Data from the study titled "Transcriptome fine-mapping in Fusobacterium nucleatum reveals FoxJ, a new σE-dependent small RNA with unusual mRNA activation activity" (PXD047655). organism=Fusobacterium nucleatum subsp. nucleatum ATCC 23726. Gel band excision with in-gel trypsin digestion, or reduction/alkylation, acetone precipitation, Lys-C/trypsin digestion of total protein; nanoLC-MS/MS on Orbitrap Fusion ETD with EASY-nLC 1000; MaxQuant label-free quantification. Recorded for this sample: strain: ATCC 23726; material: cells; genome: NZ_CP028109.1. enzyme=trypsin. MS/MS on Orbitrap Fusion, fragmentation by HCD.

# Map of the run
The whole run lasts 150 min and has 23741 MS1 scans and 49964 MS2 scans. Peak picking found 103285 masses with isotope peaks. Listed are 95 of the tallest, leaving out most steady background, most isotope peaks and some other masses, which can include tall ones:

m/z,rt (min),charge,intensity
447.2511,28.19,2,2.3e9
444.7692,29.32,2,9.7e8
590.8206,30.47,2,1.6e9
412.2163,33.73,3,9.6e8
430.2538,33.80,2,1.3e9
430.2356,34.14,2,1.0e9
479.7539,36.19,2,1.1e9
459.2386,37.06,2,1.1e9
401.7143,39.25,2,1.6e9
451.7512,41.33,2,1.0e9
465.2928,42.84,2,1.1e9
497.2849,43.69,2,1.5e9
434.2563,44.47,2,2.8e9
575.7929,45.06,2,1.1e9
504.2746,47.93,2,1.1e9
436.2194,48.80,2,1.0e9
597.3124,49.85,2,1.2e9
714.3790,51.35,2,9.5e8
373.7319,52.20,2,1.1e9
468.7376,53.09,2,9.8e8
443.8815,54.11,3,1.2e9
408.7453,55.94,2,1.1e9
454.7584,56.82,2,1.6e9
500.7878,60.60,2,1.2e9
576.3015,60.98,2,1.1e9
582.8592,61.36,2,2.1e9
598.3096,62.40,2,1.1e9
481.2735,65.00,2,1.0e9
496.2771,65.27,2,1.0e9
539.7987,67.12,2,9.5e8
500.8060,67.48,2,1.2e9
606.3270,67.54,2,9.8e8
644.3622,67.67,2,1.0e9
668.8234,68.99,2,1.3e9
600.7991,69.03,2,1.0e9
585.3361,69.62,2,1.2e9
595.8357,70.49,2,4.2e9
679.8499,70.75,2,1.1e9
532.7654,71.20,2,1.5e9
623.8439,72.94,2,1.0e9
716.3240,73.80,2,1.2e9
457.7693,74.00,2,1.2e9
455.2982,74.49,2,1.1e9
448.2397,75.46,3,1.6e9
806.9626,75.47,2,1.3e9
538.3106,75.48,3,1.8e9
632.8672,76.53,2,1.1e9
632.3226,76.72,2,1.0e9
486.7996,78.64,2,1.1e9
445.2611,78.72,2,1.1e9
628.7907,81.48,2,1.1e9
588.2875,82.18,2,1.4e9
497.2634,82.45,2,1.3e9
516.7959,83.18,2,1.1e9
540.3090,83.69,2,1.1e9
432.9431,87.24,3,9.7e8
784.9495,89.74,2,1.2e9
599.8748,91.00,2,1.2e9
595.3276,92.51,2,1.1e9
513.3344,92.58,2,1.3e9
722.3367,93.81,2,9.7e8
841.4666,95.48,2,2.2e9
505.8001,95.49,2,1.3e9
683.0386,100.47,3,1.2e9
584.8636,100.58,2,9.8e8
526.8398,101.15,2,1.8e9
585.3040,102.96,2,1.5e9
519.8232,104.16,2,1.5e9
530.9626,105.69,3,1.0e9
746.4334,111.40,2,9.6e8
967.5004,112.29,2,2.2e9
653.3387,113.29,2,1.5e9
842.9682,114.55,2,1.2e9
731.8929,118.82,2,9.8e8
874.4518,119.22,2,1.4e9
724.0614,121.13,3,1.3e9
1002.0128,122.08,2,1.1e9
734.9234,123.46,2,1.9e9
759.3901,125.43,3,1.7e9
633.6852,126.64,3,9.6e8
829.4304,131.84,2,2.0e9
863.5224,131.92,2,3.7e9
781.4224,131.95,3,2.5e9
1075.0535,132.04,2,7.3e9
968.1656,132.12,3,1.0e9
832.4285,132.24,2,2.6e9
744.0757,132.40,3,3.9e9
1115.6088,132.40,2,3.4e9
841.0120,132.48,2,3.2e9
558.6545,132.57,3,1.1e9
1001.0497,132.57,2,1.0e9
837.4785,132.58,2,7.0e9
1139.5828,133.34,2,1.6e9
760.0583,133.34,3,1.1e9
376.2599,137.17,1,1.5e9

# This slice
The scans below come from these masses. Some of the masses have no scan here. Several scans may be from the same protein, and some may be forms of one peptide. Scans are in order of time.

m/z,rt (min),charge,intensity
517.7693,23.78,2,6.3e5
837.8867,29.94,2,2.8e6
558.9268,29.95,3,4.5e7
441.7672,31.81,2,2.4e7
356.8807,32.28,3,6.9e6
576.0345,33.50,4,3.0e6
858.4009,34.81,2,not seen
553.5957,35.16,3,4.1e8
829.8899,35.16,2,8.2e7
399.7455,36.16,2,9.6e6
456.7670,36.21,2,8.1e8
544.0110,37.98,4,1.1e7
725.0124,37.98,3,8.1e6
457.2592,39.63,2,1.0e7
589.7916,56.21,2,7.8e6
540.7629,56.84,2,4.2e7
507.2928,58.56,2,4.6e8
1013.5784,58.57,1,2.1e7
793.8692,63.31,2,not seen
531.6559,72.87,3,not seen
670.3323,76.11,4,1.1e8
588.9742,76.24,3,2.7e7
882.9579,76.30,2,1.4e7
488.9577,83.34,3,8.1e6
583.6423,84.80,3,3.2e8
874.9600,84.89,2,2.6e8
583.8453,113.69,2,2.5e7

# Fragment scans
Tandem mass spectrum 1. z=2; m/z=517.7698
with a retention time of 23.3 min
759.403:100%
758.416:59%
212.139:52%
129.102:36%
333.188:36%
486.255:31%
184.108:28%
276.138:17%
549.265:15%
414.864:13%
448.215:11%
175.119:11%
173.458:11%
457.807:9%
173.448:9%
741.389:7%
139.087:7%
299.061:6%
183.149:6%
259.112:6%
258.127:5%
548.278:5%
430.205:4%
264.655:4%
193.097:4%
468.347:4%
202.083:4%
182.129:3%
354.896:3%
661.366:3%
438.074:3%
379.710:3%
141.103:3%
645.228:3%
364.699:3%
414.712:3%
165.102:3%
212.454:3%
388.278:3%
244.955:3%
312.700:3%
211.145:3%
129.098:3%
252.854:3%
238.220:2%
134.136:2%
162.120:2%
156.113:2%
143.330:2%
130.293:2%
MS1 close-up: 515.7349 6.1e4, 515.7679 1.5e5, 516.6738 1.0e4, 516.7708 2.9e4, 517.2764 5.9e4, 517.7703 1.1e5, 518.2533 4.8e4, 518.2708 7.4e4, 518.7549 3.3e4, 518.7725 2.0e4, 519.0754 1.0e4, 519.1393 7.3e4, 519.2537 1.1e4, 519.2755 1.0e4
Peak annotations:
- 175.12: y_1+
- 333.19: y_3+
- 448.22: y_4+
- 549.27: y_5+
- 759.40: y_7+
- 276.14: b_2+
- 430.21: y_4-H2O+
- 741.39: y_7-H2O+
- 212.14: b_2-CH4SO+
- 258.13: b_2-H2O+
- 259.11: b_2-NH3+
Putative IDs:
  M[Oxidation]KPITN[Deamidated]GTR [0.98]
Source protein: Large ribosomal subunit protein uL2 (rplB, Q8RIF8)

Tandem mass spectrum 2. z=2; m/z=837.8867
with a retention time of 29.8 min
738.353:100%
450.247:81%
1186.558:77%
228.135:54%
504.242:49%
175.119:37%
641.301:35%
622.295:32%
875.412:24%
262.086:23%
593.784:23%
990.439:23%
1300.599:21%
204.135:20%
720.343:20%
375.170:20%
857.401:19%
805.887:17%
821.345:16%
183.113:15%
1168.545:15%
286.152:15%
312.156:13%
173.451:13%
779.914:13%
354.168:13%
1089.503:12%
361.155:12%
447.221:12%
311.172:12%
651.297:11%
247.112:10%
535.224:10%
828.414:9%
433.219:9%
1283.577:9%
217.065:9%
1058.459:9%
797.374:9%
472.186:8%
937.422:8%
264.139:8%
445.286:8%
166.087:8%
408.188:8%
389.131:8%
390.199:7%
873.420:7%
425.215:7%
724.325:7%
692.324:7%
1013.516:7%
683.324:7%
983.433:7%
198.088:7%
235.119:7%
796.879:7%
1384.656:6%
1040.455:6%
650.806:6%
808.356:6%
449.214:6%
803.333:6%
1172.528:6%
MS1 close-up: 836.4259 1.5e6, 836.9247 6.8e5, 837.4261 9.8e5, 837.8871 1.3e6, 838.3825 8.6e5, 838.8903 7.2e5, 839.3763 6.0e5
Peak annotations:
- 204.14: y_2+
- 390.20: y_4+
- 447.22: y_5+
- 504.24: y_6+
- 641.30: y_7+
- 738.35: y_8+
- 875.41: y_9+
- 990.44: y_10+
- 1089.50: y_11+
- 1186.56: y_12+
- 593.78: y_12++
- 1300.60: y_13+
- 650.81: y_13++
- 724.33: y_14++
- 228.14: b_3+
- 375.17: b_4+
- 937.42: b_9+
- 720.34: y_8-H2O+
- 857.40: y_9-H2O+
- 1168.55: y_12-H2O+
- 1283.58: y_13-NH3+
- 692.32: y_14-CH4SO++
- 311.17: b_4-CH4SO+
- 425.22: b_5-CH4SO+
- 472.19: b_5-NH3+
- 873.42: b_9-CH4SO+
- 805.89: prec-CH4SO++
- 235.12: int. HP
- 247.11: int. VM[Oxidation]
- 262.09: int. M[Oxidation]N
- 312.16: int. PVD
- 361.16: int. VM[Oxidation]N
- 449.21: int. PVDH
- 535.22: int. PHGGGE
- 683.32: int. PVDHPH
Putative IDs:
  GAVM[Oxidation]NPVDHPHGGGEGK [0.99]
Source protein: Large ribosomal subunit protein uL2 (rplB, Q8RIF8)

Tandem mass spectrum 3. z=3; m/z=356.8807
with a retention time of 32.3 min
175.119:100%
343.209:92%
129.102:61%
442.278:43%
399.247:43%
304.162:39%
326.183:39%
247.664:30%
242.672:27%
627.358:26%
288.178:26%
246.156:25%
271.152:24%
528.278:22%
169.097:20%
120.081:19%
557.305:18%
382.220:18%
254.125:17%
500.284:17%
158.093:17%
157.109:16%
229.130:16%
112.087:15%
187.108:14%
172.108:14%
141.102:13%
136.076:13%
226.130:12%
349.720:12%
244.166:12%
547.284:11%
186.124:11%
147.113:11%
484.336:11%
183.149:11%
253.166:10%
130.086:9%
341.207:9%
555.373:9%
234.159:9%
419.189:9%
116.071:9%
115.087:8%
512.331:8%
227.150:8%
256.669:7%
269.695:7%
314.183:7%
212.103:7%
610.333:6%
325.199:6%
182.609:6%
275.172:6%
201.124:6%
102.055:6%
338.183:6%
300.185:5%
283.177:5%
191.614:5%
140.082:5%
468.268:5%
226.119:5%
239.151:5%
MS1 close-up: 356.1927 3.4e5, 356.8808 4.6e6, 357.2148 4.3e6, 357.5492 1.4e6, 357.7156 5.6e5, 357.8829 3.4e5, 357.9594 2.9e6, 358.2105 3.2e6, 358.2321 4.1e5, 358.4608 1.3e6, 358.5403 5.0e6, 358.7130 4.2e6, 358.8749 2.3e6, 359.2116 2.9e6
Peak annotations:
- 175.12: y_1+
- 246.16: y_2+
- 343.21: y_3+
- 172.11: y_3++
- 442.28: y_4+
- 557.31: y_5+
- 271.15: b_2+
- 399.25: b_3+
- 512.33: b_4+
- 256.67: b_4++
- 627.36: b_5+
- 314.18: b_5++
- 157.11: y_1-H2O+
- 158.09: y_1-NH3+
- 229.13: y_2-NH3+
- 325.20: y_3-H2O+
- 326.18: y_3-NH3+
- 254.13: b_2-NH3+
- 382.22: b_3-NH3+
- 191.61: b_3-NH3++
- 247.66: b_4-H2O++
- 610.33: b_5-NH3+
- 484.34: a_4+
- 141.10: int. PA-CO
- 169.10: int. PA
- 112.09: Imm-R-NH3
Putative IDs:
  RNKLDVPAR [0.99]
Source protein: Large ribosomal subunit protein uL2 (rplB, Q8RIF8)

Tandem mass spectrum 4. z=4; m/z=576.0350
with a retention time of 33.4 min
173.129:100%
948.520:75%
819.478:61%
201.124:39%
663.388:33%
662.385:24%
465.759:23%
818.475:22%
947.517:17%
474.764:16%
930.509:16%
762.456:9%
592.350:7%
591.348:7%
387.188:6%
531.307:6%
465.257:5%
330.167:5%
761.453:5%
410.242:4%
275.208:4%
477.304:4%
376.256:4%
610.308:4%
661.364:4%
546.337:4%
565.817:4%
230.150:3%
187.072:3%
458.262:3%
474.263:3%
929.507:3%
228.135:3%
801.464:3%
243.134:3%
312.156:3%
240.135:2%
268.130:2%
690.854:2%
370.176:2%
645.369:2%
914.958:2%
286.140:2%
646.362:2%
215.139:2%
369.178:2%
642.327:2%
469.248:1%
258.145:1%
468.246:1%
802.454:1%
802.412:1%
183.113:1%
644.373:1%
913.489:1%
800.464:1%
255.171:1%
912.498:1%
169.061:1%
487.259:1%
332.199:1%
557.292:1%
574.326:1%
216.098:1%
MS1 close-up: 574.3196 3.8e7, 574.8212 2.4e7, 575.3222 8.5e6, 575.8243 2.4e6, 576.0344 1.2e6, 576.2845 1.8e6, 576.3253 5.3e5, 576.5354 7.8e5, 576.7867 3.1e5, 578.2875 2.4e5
Peak annotations:
- 546.34: y_5+
- 661.36: y_6+
- 642.33: y_13++
- 690.85: y_14++
- 914.96: y_18++
- 610.31: y_18+++
- 228.14: b_3+
Putative IDs:
  GAVMNPVDHPHGGGEGKN[Deamidated]SVGRK [0.75]
Source protein: Large ribosomal subunit protein uL2 (rplB, Q8RIF8), if the peptide is right

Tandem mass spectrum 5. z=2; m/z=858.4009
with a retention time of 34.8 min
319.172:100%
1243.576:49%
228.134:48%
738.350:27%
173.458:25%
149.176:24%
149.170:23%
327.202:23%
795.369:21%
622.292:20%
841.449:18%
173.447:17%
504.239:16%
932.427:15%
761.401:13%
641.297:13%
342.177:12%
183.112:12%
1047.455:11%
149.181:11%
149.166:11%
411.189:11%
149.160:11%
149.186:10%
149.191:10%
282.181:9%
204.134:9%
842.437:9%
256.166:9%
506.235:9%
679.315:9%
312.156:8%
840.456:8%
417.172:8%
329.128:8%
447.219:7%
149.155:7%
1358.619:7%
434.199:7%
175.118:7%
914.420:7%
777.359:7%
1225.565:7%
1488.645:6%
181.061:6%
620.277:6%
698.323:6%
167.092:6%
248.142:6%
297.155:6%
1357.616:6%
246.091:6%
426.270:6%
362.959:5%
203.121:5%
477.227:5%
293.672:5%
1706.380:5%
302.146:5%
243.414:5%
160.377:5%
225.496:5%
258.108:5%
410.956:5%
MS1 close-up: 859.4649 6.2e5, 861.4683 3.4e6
Peak annotations:
- 204.13: y_2+
- 447.22: y_5+
- 504.24: y_6+
- 698.32: y_7+
- 795.37: y_8+
- 932.43: y_9+
- 1047.46: y_10+
- 1243.58: y_12+
- 622.29: y_12++
- 1357.62: y_13+
- 679.32: y_13++
- 1488.65: y_14+
- 228.13: b_3+
- 777.36: y_8-H2O+
- 914.42: y_9-H2O+
- 1225.57: y_12-H2O+
- 312.16: int. PVD
- 1358.62: y_13+ isotope
Putative IDs:
  GAVMNPVDHPH[Carbamidomethyl]GGGEGK [0.45]
  GAVMNPVDH[Carbamidomethyl]PHGGGEGK [0.25]
Source protein: Large ribosomal subunit protein uL2 (rplB, Q8RIF8), if the peptide is right

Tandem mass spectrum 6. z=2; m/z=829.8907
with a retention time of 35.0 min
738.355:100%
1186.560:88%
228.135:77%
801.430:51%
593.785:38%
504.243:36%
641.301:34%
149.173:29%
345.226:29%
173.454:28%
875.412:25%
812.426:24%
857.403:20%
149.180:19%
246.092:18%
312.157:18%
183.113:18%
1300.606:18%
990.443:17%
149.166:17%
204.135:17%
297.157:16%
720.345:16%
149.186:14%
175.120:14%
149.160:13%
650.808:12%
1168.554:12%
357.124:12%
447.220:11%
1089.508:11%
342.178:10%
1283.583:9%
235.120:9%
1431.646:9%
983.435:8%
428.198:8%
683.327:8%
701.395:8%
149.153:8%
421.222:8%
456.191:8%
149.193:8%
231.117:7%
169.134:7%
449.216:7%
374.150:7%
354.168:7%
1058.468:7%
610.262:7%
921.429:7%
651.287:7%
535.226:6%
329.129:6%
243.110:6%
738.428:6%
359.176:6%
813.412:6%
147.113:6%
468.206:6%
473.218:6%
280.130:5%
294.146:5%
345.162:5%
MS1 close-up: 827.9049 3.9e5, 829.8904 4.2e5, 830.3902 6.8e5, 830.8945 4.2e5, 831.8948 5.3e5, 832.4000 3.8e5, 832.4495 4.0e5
Against scan 2, this peptide measures about 15.99 Da lighter. Recurring here: scan 2's y_8+, y_9+, y_10+, y_11+, y_12+, y_12++, y_13+ and y_13++. Moved by the same mass: that scan's b_4+ to 359.18, b_9+ to 921.43.
Peak annotations:
- 147.11: y_1+
- 204.14: y_2+
- 447.22: y_5+
- 504.24: y_6+
- 641.30: y_7+
- 738.36: y_8+
- 875.41: y_9+
- 990.44: y_10+
- 1089.51: y_11+
- 1186.56: y_12+
- 593.79: y_12++
- 1300.61: y_13+
- 650.81: y_13++
- 1431.65: y_14+
- 228.14: b_3+
- 359.18: b_4+
- 473.22: b_5+
- 921.43: b_9+
- 720.35: y_8-H2O+
- 857.40: y_9-H2O+
- 1168.55: y_12-H2O+
- 1283.58: y_13-NH3+
- 456.19: b_5-NH3+
- 231.12: int. VM
- 235.12: int. HP
- 246.09: int. MN
- 312.16: int. PVD
- 345.16: int. VMN
- 449.22: int. PVDH
- 535.23: int. PHGGGE
- 683.33: int. PVDHPH
Putative IDs:
  GAVMNPVDHPHGGGEGK [0.99]
Source protein: Large ribosomal subunit protein uL2 (rplB, Q8RIF8)

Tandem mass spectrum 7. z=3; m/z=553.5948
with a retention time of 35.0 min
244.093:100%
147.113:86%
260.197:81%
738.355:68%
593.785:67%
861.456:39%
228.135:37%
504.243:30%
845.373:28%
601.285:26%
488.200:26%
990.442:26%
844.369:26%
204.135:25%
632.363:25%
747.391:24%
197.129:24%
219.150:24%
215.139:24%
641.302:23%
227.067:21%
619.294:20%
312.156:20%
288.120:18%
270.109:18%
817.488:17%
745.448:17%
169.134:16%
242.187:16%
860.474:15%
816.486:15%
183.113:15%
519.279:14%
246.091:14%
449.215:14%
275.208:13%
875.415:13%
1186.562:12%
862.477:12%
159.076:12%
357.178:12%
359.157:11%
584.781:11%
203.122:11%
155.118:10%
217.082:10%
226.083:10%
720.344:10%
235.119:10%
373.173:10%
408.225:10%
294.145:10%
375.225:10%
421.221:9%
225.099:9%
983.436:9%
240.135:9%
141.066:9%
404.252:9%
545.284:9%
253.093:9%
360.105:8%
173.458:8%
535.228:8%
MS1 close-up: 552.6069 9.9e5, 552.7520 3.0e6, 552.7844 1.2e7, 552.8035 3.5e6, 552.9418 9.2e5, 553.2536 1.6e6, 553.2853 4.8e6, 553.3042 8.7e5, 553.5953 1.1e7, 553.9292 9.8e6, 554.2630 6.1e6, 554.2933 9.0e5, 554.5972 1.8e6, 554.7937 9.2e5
The same neutral mass as scan 6, at another charge and at about the same time. Recurring here: that scan's y_2+, y_6+, y_7+, y_8+, y_9+, y_10+, y_12+ and y_12++.
Peak annotations:
- 147.11: y_1+
- 204.14: y_2+
- 504.24: y_6+
- 641.30: y_7+
- 738.36: y_8+
- 875.42: y_9+
- 990.44: y_10+
- 1186.56: y_12+
- 593.79: y_12++
- 228.14: b_3+
- 373.17: y_4-NH3+
- 720.34: y_8-H2O+
- 584.78: y_12-H2O++
- 312.16: int. PVD
- 449.22: int. PVDH
- 535.23: int. PHGGGE
Putative IDs:
  GAVMNPVDHPHGGGEGK [0.99]
Source protein: Large ribosomal subunit protein uL2 (rplB, Q8RIF8)
Likely interfering peptide: DQIKEDDIK/2 at m/z 552.28, with b_2+ 244.09, y_2+ 260.20, b_3+ 357.18, y_3+ 375.23, y_5+ 619.29, y_6+ 747.39, b_7+ 844.37, y_7+ 860.47

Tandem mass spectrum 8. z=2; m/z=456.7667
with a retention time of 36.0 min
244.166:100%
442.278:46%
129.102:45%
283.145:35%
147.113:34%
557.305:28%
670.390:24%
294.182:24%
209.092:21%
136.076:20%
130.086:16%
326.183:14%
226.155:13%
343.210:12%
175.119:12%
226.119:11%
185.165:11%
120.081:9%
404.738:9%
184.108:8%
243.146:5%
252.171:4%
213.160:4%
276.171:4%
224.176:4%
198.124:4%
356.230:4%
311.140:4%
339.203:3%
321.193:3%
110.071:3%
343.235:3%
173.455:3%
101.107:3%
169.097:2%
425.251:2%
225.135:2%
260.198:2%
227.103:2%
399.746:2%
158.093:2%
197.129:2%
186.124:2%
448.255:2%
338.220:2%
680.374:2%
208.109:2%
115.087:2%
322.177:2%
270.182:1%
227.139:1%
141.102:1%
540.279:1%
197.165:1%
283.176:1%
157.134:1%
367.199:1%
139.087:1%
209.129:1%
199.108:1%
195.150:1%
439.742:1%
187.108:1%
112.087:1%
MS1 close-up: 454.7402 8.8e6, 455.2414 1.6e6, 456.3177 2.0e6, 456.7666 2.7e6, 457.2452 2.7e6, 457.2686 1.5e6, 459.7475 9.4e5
Against scan 3, this peptide measures about 156.10 Da lighter. Shared peaks include scan 3's y_1+, y_3+, y_4+ and y_5+. Shifted by that mass: scan 3's b_3+ to 243.15 (b_2+ here), b_4+ to 356.23 (b_3+ here).
Peak annotations:
- 175.12: y_1+
- 343.21: y_3+
- 442.28: y_4+
- 557.31: y_5+
- 670.39: y_6+
- 399.75: y_7++
- 243.15: b_2+
- 356.23: b_3+
- 158.09: y_1-NH3+
- 326.18: y_3-NH3+
- 425.25: y_4-NH3+
- 540.28: y_5-NH3+
- 225.14: b_2-H2O+
- 226.12: b_2-NH3+
- 338.22: b_3-H2O+
- 339.20: b_3-NH3+
- 448.26: prec-NH3++
- 101.11: Imm-K
- 112.09: Imm-R-NH3
Putative IDs:
  NKLDVPAR [0.99]
Source protein: Large ribosomal subunit protein uL2 (rplB, Q8RIF8)

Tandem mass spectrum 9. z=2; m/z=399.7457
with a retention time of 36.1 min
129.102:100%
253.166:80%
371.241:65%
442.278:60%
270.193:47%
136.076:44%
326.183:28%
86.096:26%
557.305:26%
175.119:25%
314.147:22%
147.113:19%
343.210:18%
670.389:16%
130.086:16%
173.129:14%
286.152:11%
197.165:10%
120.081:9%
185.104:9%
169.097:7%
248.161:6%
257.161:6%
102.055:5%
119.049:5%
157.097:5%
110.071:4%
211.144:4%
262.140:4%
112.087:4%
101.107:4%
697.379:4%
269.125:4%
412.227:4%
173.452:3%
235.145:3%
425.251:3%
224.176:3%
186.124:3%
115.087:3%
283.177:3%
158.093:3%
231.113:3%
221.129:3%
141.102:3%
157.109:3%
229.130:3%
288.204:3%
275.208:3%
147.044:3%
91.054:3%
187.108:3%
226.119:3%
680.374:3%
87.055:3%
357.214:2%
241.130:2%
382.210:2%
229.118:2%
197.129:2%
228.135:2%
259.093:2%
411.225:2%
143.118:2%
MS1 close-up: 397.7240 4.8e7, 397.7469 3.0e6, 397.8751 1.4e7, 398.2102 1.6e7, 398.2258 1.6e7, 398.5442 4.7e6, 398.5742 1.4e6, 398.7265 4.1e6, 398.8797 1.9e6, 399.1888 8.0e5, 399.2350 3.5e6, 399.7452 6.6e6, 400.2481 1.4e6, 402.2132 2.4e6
Against scan 8, the neutral mass is about 114.04 Da lighter. The peaks in common include that scan's y_1+, y_3+, y_4+, y_5+ and y_6+.
Peak annotations:
- 175.12: y_1+
- 343.21: y_3+
- 442.28: y_4+
- 557.31: y_5+
- 670.39: y_6+
- 357.21: b_3+
- 157.11: y_1-H2O+
- 158.09: y_1-NH3+
- 229.13: y_2-NH3+
- 326.18: y_3-NH3+
- 425.25: y_4-NH3+
- 224.18: b_2-H2O+
- 101.11: a_1+
- 86.10: Imm-L/I
- 112.09: Imm-R-NH3
Putative IDs:
  KLDVPAR [0.99]
Source protein: Large ribosomal subunit protein uL2 (rplB, Q8RIF8)

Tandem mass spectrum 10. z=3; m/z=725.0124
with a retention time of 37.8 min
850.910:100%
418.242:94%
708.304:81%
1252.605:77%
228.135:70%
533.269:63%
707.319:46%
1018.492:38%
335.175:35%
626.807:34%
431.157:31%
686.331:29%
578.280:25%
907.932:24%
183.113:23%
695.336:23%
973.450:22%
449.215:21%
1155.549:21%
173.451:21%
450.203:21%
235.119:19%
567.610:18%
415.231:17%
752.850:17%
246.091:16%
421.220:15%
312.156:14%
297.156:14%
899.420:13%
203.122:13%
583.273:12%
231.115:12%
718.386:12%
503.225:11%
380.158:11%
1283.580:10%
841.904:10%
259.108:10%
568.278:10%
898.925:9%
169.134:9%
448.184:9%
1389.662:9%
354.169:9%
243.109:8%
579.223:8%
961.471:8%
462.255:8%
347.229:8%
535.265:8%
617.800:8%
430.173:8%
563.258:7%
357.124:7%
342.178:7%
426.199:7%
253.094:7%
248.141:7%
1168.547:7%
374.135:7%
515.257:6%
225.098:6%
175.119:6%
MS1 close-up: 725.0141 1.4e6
Relative to scan 6, this peptide measures about 514.25 Da heavier. Recurring here: scan 6's b_3+. Shifted by that mass, divided by the ion's charge: scan 6's y_2+ to 718.39 (y_7+ here), y_5+ to 961.47 (y_10+ here), y_8+ to 1252.61 (y_13+ here), y_9+ to 1389.66 (y_14+ here), y_12++ to 850.91 (y_17++ here).
Peak annotations:
- 175.12: y_1+
- 418.24: y_4+
- 533.27: y_5+
- 718.39: y_7+
- 961.47: y_10+
- 1252.61: y_13+
- 626.81: y_13++
- 1389.66: y_14+
- 695.34: y_14++
- 752.85: y_15++
- 850.91: y_17++
- 907.93: y_18++
- 973.45: y_19++
- 228.14: b_3+
- 1155.55: b_11+
- 515.26: y_5-H2O+
- 617.80: y_13-H2O++
- 686.33: y_14-H2O++
- 841.90: y_17-H2O++
- 898.93: y_18-H2O++
- 899.42: y_18-NH3++
- 203.12: int. VM-CO
- 225.10: int. DH-CO
- 231.12: int. VM
- 235.12: int. HP
- 246.09: int. MN
- 253.09: int. DH
- 312.16: int. PVD
- 426.20: int. NPVD
- 449.22: int. PVDH
Putative IDs:
  GAVMNPVDHPHGGGEGKN[Deamidated]SVGR [0.99]
Source protein: Large ribosomal subunit protein uL2 (rplB, Q8RIF8)

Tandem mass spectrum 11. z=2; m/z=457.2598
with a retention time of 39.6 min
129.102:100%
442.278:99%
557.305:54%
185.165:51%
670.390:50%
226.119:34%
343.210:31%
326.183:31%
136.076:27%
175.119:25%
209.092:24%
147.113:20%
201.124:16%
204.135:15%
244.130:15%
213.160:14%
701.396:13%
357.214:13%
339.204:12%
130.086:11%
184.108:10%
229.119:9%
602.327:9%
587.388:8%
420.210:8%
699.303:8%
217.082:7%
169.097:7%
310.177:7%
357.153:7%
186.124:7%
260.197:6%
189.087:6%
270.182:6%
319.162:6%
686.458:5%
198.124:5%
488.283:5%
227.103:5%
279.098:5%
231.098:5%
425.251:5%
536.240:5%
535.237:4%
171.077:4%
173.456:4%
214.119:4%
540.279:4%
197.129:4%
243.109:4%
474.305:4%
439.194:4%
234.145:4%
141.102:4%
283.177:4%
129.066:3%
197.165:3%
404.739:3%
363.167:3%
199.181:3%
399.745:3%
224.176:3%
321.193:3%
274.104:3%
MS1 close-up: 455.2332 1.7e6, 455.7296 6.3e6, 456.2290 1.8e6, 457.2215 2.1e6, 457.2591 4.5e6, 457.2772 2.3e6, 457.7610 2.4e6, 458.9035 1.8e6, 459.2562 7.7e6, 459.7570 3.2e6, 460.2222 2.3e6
Relative to scan 8, the neutral mass is about 0.99 Da heavier. Shared peaks include that scan's y_1+, y_3+, y_4+, y_5+, y_6+ and y_7++. Moved by the same mass: scan 8's b_2+ to 244.13, b_3+ to 357.21.
Peak annotations:
- 175.12: y_1+
- 343.21: y_3+
- 442.28: y_4+
- 557.31: y_5+
- 670.39: y_6+
- 399.75: y_7++
- 244.13: b_2+
- 357.21: b_3+
- 326.18: y_3-NH3+
- 425.25: y_4-NH3+
- 540.28: y_5-NH3+
- 226.12: b_2-H2O+
- 227.10: b_2-NH3+
- 339.20: b_3-H2O+
- 141.10: int. PA-CO
- 169.10: int. PA
- 197.13: int. VP
- 201.12: int. LD-CO
- 229.12: int. LD
Putative IDs:
  N[Deamidated]KLDVPAR [0.99]
Source protein: Large ribosomal subunit protein uL2 (rplB, Q8RIF8)

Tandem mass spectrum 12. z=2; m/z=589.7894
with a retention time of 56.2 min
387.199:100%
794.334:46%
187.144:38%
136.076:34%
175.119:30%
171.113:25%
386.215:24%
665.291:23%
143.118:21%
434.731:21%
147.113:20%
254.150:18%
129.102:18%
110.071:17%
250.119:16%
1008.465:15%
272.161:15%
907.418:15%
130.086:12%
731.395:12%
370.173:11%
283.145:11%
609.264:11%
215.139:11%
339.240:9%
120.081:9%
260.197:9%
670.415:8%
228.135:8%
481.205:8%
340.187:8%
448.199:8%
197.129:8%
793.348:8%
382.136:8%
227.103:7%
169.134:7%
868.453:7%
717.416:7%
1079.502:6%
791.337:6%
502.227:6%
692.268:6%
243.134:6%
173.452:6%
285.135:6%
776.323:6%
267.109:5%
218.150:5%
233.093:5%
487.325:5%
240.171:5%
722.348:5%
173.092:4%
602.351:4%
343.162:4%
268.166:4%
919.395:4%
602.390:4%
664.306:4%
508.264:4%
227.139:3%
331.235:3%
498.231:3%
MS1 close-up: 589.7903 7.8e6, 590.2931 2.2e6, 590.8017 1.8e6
Peak annotations:
- 175.12: y_1+
- 387.20: y_3+
- 502.23: y_4+
- 665.29: y_5+
- 794.33: y_6+
- 907.42: y_7+
- 1008.47: y_8+
- 1079.50: y_9+
- 171.11: b_2+
- 272.16: b_3+
- 370.17: y_3-NH3+
- 776.32: y_6-H2O+
- 254.15: b_3-H2O+
- 143.12: a_2+
- 173.09: int. AT
- 187.14: int. TI-CO
- 197.13: int. TI-H2O
- 215.14: int. TI
- 243.13: int. IE
- 136.08: Imm-Y
Putative IDs:
  VATIEYDPN[Deamidated]R [0.95]
Source protein: Large ribosomal subunit protein uL2 (rplB, Q8RIF8)

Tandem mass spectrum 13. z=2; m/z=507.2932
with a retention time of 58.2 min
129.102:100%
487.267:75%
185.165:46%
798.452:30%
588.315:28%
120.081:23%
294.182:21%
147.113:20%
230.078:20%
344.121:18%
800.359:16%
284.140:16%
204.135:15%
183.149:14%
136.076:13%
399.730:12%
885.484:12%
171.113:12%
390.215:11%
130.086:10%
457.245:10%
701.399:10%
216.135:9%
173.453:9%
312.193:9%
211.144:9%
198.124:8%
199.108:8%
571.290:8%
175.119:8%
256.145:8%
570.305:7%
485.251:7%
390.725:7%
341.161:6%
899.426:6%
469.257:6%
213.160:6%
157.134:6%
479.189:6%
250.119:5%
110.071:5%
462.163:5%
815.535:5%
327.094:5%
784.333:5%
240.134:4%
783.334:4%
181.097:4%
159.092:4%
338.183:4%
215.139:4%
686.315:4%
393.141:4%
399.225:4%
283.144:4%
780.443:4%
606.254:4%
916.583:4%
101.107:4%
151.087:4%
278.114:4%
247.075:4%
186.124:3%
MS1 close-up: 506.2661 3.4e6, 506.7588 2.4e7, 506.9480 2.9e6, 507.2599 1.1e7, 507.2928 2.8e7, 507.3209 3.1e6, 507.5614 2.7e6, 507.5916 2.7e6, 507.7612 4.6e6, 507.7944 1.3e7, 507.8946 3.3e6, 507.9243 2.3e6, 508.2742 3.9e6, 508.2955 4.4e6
Peak annotations:
- 147.11: y_1+
- 204.14: y_2+
- 390.22: y_3+
- 487.27: y_4+
- 588.32: y_5+
- 701.40: y_6+
- 798.45: y_7+
- 399.73: y_7++
- 885.48: y_8+
- 216.14: b_2+
- 129.10: y_1-H2O+
- 130.09: y_1-NH3+
- 186.12: y_2-H2O+
- 469.26: y_4-H2O+
- 570.31: y_5-H2O+
- 571.29: y_5-NH3+
- 780.44: y_7-H2O+
- 390.73: y_7-H2O++
- 198.12: b_2-H2O+
- 199.11: b_2-NH3+
- 101.11: a_1+
- 294.18: int. PLT-H2O
- 312.19: int. PLT
- 341.16: int. PWG
- 399.23: int. SPLT
- 159.09: Imm-W
Putative IDs:
  KSPLTPWGK [0.99]
Source protein: Large ribosomal subunit protein uL2 (rplB, Q8RIF8)

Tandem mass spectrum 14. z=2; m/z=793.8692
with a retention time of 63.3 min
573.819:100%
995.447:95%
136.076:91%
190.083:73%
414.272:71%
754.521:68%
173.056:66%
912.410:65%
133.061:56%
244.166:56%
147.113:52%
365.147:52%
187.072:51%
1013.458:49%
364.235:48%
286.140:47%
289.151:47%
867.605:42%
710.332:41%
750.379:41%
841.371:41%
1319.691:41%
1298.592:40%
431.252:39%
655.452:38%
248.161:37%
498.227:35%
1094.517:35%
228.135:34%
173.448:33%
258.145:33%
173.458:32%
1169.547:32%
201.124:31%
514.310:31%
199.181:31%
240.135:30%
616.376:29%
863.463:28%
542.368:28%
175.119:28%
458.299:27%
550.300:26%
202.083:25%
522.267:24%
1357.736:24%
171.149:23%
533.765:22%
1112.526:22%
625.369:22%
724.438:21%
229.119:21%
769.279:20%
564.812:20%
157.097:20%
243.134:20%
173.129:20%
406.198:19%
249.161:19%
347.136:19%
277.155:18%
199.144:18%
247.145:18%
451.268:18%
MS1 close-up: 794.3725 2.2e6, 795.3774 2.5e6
Peak annotations:
- 133.06: y_1+
- 190.08: y_2+
- 289.15: y_3+
- 364.24: b_3+
- 550.30: b_5+
- 710.33: b_6+
- 841.37: b_7+
- 912.41: b_8+
- 1013.46: b_9+
- 1112.53: b_10+
- 1169.55: b_11+
- 1298.59: b_12+
- 173.06: y_2-NH3+
- 995.45: b_9-H2O+
- 498.23: b_9-H2O++
- 1094.52: b_10-H2O+
- 199.18: a_2+
- 240.14: int. TVG-H2O
- 258.15: int. TVG
- 286.14: int. VGE
Putative IDs:
  LIHGEC[Carbamidomethyl]MATVGEVGN [0.99]
Source protein: Large ribosomal subunit protein uL2 (rplB, Q8RIF8)

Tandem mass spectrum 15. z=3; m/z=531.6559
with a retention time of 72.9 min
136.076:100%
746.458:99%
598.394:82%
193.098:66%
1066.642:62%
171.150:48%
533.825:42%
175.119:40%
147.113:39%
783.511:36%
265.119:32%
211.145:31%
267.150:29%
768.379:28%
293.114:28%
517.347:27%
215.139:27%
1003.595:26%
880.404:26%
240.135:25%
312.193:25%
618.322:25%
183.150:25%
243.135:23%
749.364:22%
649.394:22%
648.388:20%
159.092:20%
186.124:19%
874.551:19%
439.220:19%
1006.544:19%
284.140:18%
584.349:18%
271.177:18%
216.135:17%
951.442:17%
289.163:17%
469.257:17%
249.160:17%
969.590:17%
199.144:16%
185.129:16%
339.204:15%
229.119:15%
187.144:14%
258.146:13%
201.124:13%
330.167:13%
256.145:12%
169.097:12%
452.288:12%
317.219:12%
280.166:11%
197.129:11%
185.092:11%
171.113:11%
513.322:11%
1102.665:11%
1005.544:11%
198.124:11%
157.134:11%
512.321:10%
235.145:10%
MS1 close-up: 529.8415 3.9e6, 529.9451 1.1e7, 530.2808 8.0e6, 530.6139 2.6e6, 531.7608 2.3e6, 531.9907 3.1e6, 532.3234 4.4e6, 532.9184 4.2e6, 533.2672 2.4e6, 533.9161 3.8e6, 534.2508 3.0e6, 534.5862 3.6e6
Relative to scan 13, this peptide measures about 579.37 Da heavier. Shared peaks include that scan's b_2+ and y_1+. Shifted by that mass: that scan's y_2+ to 783.51 (y_8+ here), y_3+ to 969.59 (y_9+ here), y_4+ to 1066.64 (y_10+ here).
Peak annotations:
- 147.11: y_1+
- 317.22: y_3+
- 598.39: y_6+
- 783.51: y_8+
- 969.59: y_9+
- 1066.64: y_10+
- 533.83: y_10++
- 584.35: y_11++
- 216.14: b_2+
- 198.12: b_2-H2O+
- 312.19: int. PLT
- 339.20: int. PALG
- 452.29: int. PALGI
- 469.26: int. PWGK
- 159.09: Imm-W
Putative IDs:
  KSPLTPWGKPALGIK [0.99]
Source protein: Large ribosomal subunit protein uL2 (rplB, Q8RIF8)

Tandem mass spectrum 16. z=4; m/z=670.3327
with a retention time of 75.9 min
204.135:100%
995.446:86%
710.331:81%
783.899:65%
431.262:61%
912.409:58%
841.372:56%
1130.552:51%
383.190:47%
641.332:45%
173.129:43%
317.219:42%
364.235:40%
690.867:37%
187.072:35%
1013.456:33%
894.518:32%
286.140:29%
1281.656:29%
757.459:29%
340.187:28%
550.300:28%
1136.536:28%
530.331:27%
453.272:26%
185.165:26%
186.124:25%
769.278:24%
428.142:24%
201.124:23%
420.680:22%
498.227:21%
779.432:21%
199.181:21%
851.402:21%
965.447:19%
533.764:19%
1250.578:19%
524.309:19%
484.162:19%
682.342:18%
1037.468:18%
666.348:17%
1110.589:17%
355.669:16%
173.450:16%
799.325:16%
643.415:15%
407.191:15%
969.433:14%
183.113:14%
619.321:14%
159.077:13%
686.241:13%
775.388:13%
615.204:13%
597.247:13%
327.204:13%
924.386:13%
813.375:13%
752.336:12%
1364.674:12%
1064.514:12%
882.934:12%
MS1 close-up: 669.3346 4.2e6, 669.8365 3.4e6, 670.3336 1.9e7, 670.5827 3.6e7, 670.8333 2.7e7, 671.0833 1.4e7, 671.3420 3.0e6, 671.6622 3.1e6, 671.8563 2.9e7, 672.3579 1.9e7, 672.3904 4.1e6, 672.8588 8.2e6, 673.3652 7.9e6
Peak annotations:
- 204.14: y_2+
- 317.22: y_3+
- 431.26: y_4+
- 530.33: y_5+
- 643.42: y_6+
- 757.46: y_7+
- 894.52: y_8+
- 1110.59: y_10+
- 1281.66: y_12+
- 641.33: y_12++
- 690.87: y_13++
- 783.90: y_15++
- 364.24: b_3+
- 550.30: b_5+
- 710.33: b_6+
- 355.67: b_6++
- 841.37: b_7+
- 912.41: b_8+
- 1013.46: b_9+
- 186.12: y_2-H2O+
- 775.39: y_15-NH3++
- 995.45: b_9-H2O+
- 498.23: b_9-H2O++
- 199.18: a_2+
- 813.38: a_7+
- 159.08: int. GE-CO
- 173.13: int. TV-CO
- 183.11: int. TV-H2O
- 187.07: int. GE
- 201.12: int. TV
- 286.14: int. VGE
- 327.20: int. NLV
- 484.16: int. HGEC[Carbamidomethyl]
Putative IDs:
  LIHGEC[Carbamidomethyl]MATVGEVGNSEHNLVNIGK [0.50]
  LIHGEC[Carbamidomethyl]MATVGEVGNSEHNLVNLGK [0.50]
Source protein: Large ribosomal subunit protein uL2 (rplB, Q8RIF8)

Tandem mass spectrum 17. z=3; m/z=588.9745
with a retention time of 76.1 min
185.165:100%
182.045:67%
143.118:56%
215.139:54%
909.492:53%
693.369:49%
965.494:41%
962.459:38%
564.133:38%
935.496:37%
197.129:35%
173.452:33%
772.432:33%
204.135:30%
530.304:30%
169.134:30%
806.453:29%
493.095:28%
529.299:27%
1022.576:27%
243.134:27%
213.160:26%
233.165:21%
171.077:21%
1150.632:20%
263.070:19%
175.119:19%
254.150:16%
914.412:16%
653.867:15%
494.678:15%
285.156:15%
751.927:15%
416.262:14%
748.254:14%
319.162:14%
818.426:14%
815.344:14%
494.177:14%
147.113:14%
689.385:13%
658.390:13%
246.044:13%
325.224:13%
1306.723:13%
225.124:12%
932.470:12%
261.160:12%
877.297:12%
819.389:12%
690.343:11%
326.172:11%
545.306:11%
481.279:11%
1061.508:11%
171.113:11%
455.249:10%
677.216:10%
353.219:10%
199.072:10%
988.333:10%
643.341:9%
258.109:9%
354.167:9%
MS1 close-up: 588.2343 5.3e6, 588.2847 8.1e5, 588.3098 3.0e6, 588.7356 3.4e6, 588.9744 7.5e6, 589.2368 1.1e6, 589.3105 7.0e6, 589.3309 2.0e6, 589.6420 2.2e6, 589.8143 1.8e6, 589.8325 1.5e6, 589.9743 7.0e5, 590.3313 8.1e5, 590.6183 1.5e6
Peak annotations:
- 175.12: y_1+
- 416.26: y_3+
- 545.31: y_4+
- 658.39: y_5+
- 772.43: y_6+
- 909.49: y_7+
- 455.25: y_7++
- 1022.58: y_8+
- 1150.63: y_9+
- 1306.72: y_11+
- 653.87: y_11++
- 751.93: y_13++
- 263.07: b_2+
- 199.07: b_2-CH4SO+
Putative IDs:
  DM[Oxidation]PVGVQIHNIELQR [0.99]
Source protein: Large ribosomal subunit protein uL2 (rplB, Q8RIF8)
Likely interfering peptide: LVFENSELVK/2 at m/z 589.33, with y_1+ 147.11, b_2+ 213.16, y_6+ 689.39, b_6+ 690.34, y_7+ 818.43, b_7+ 819.39, b_8+ 932.47, y_8+ 965.49

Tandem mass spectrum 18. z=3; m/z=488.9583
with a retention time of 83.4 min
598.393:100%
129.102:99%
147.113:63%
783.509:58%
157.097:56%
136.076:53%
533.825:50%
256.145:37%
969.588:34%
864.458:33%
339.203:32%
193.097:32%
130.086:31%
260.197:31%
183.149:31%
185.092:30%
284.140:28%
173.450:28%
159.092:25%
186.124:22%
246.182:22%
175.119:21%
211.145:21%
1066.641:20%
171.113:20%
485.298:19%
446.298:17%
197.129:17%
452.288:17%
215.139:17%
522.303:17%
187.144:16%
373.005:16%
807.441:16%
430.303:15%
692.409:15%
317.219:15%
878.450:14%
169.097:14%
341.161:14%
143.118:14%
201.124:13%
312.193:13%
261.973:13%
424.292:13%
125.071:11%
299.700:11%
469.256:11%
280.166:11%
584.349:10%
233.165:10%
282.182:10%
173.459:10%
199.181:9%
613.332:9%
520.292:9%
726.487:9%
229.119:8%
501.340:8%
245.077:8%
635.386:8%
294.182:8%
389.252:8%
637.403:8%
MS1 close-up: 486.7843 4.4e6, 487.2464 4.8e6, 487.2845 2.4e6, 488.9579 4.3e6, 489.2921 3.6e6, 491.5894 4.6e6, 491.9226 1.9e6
Against scan 15, the neutral mass is about 128.09 Da lighter. Recurring here: scan 15's y_1+, y_3+, y_6+, y_8+, y_9+, y_10+, y_10++ and y_11++.
Peak annotations:
- 147.11: y_1+
- 260.20: y_2+
- 317.22: y_3+
- 430.30: y_4+
- 501.34: y_5+
- 598.39: y_6+
- 299.70: y_6++
- 726.49: y_7+
- 783.51: y_8+
- 969.59: y_9+
- 485.30: y_9++
- 1066.64: y_10+
- 533.83: y_10++
- 584.35: y_11++
- 185.09: b_2+
- 129.10: y_1-H2O+
- 130.09: y_1-NH3+
- 280.17: b_3-H2O+
- 157.10: a_2+
- 143.12: int. LG-CO
- 169.10: int. PA
- 171.11: int. LG
- 183.15: int. PL-CO
- 186.12: int. GK
- 187.14: int. LT-CO
- 197.13: int. LT-H2O
- 211.15: int. PL
- 215.14: int. LT
- 256.15: int. PW-CO
- 282.18: int. PAL
- 284.14: int. PW
- 294.18: int. PLT-H2O
- 312.19: int. PLT
- 339.20: int. PALG
- 341.16: int. PWG
- 452.29: int. PALGI
- 469.26: int. PWGK
- 159.09: Imm-W
Putative IDs:
  SPLTPWGKPALGIK [0.99]
Source protein: Large ribosomal subunit protein uL2 (rplB, Q8RIF8)

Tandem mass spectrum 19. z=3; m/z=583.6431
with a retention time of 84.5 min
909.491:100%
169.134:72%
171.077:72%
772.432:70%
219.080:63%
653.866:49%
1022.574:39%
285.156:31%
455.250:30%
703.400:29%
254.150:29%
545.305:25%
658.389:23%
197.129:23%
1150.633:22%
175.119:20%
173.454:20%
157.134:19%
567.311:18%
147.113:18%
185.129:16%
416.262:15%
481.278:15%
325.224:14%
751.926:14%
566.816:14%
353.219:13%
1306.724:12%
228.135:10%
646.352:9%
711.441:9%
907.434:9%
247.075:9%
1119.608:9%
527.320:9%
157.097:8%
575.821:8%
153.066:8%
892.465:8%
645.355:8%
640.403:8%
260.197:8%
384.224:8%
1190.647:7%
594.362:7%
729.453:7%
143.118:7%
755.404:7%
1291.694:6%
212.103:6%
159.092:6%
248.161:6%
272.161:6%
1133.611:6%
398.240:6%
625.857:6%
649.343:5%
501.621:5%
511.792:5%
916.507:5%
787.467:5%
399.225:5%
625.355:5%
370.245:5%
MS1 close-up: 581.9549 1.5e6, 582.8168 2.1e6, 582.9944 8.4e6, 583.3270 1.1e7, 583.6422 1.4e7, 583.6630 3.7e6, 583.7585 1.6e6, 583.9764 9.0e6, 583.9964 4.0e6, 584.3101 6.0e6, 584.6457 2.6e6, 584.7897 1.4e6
Relative to scan 17, this peptide measures about 15.99 Da lighter. Shared peaks include scan 17's y_6+, y_7+, y_7++, y_8+, y_9+, y_11+, y_11++ and y_13++. Shifted by that mass: that scan's b_2+ to 247.08.
Peak annotations:
- 175.12: y_1+
- 416.26: y_3+
- 545.31: y_4+
- 658.39: y_5+
- 772.43: y_6+
- 909.49: y_7+
- 455.25: y_7++
- 1022.57: y_8+
- 511.79: y_8++
- 1150.63: y_9+
- 575.82: y_9++
- 625.36: y_10++
- 1306.72: y_11+
- 653.87: y_11++
- 703.40: y_12++
- 751.93: y_13++
- 501.62: y_13+++
- 247.08: b_2+
- 755.40: y_6-NH3+
- 892.47: y_7-NH3+
- 1133.61: y_9-NH3+
- 566.82: y_9-H2O++
- 567.31: y_9-NH3++
- 645.36: y_11-NH3++
- 219.08: a_2+
- 157.10: int. VG
- 169.13: int. PV-CO
- 197.13: int. PV
- 228.14: int. VQ
- 254.15: int. PVG
- 285.16: int. GVQ
- 353.22: int. PVGV
- 384.22: int. VGVQ
- 398.24: int. GVQI
- 481.28: int. PVGVQ
- 594.36: int. PVGVQI
- 625.86: y_10++ isotope
Putative IDs:
  DMPVGVQIHNIELQR [0.99]
Source protein: Large ribosomal subunit protein uL2 (rplB, Q8RIF8)

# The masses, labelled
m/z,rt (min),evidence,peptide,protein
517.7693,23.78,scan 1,M[Oxidation]KPITN[Deamidated]GTR,rplB
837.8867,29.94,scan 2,GAVM[Oxidation]NPVDHPHGGGEGK,rplB
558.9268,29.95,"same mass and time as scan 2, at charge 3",GAVM[Oxidation]NPVDHPHGGGEGK,rplB
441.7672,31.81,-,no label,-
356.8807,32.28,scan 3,RNKLDVPAR,rplB
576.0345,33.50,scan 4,GAVMNPVDHPHGGGEGKN[Deamidated]SVGRK (uncertain),"rplB, if the peptide is right"
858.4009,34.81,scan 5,GAVMNPVDHPH[Carbamidomethyl]GGGEGK (only a guess),"rplB, if the peptide is right"
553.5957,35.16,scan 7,GAVMNPVDHPHGGGEGK,rplB
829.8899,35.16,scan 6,GAVMNPVDHPHGGGEGK,rplB
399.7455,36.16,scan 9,KLDVPAR,rplB
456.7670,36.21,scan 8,NKLDVPAR,rplB
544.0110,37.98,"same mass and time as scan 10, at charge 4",GAVMNPVDHPHGGGEGKN[Deamidated]SVGR,rplB
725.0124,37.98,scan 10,GAVMNPVDHPHGGGEGKN[Deamidated]SVGR,rplB
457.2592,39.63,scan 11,N[Deamidated]KLDVPAR,rplB
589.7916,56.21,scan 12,VATIEYDPN[Deamidated]R,rplB
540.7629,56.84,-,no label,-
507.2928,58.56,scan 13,KSPLTPWGK,rplB
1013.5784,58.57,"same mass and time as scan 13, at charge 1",KSPLTPWGK,rplB
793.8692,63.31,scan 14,LIHGEC[Carbamidomethyl]MATVGEVGN,rplB
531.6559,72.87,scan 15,KSPLTPWGKPALGIK,rplB
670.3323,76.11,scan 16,LIHGEC[Carbamidomethyl]MATVGEVGNSEHNLVNIGK (I or L uncertain),rplB
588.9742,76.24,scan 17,DM[Oxidation]PVGVQIHNIELQR,rplB
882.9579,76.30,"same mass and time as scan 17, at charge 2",DM[Oxidation]PVGVQIHNIELQR,rplB
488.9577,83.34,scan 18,SPLTPWGKPALGIK,rplB
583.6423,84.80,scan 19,DMPVGVQIHNIELQR,rplB
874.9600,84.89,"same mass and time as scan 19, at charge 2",DMPVGVQIHNIELQR,rplB
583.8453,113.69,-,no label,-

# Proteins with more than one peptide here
- Scans 1, 2, 3, 6, 7, 8, 9, 10, 11, 12, 13, 14, 15, 16, 17, 18 and 19: 13 peptides of Large ribosomal subunit protein uL2 (rplB, Q8RIF8). These scans cover residues 6-14, 69-87, 134-148, 183-207 and 222-258 of its 276 residues. Scans 4 and 5 may belong here too.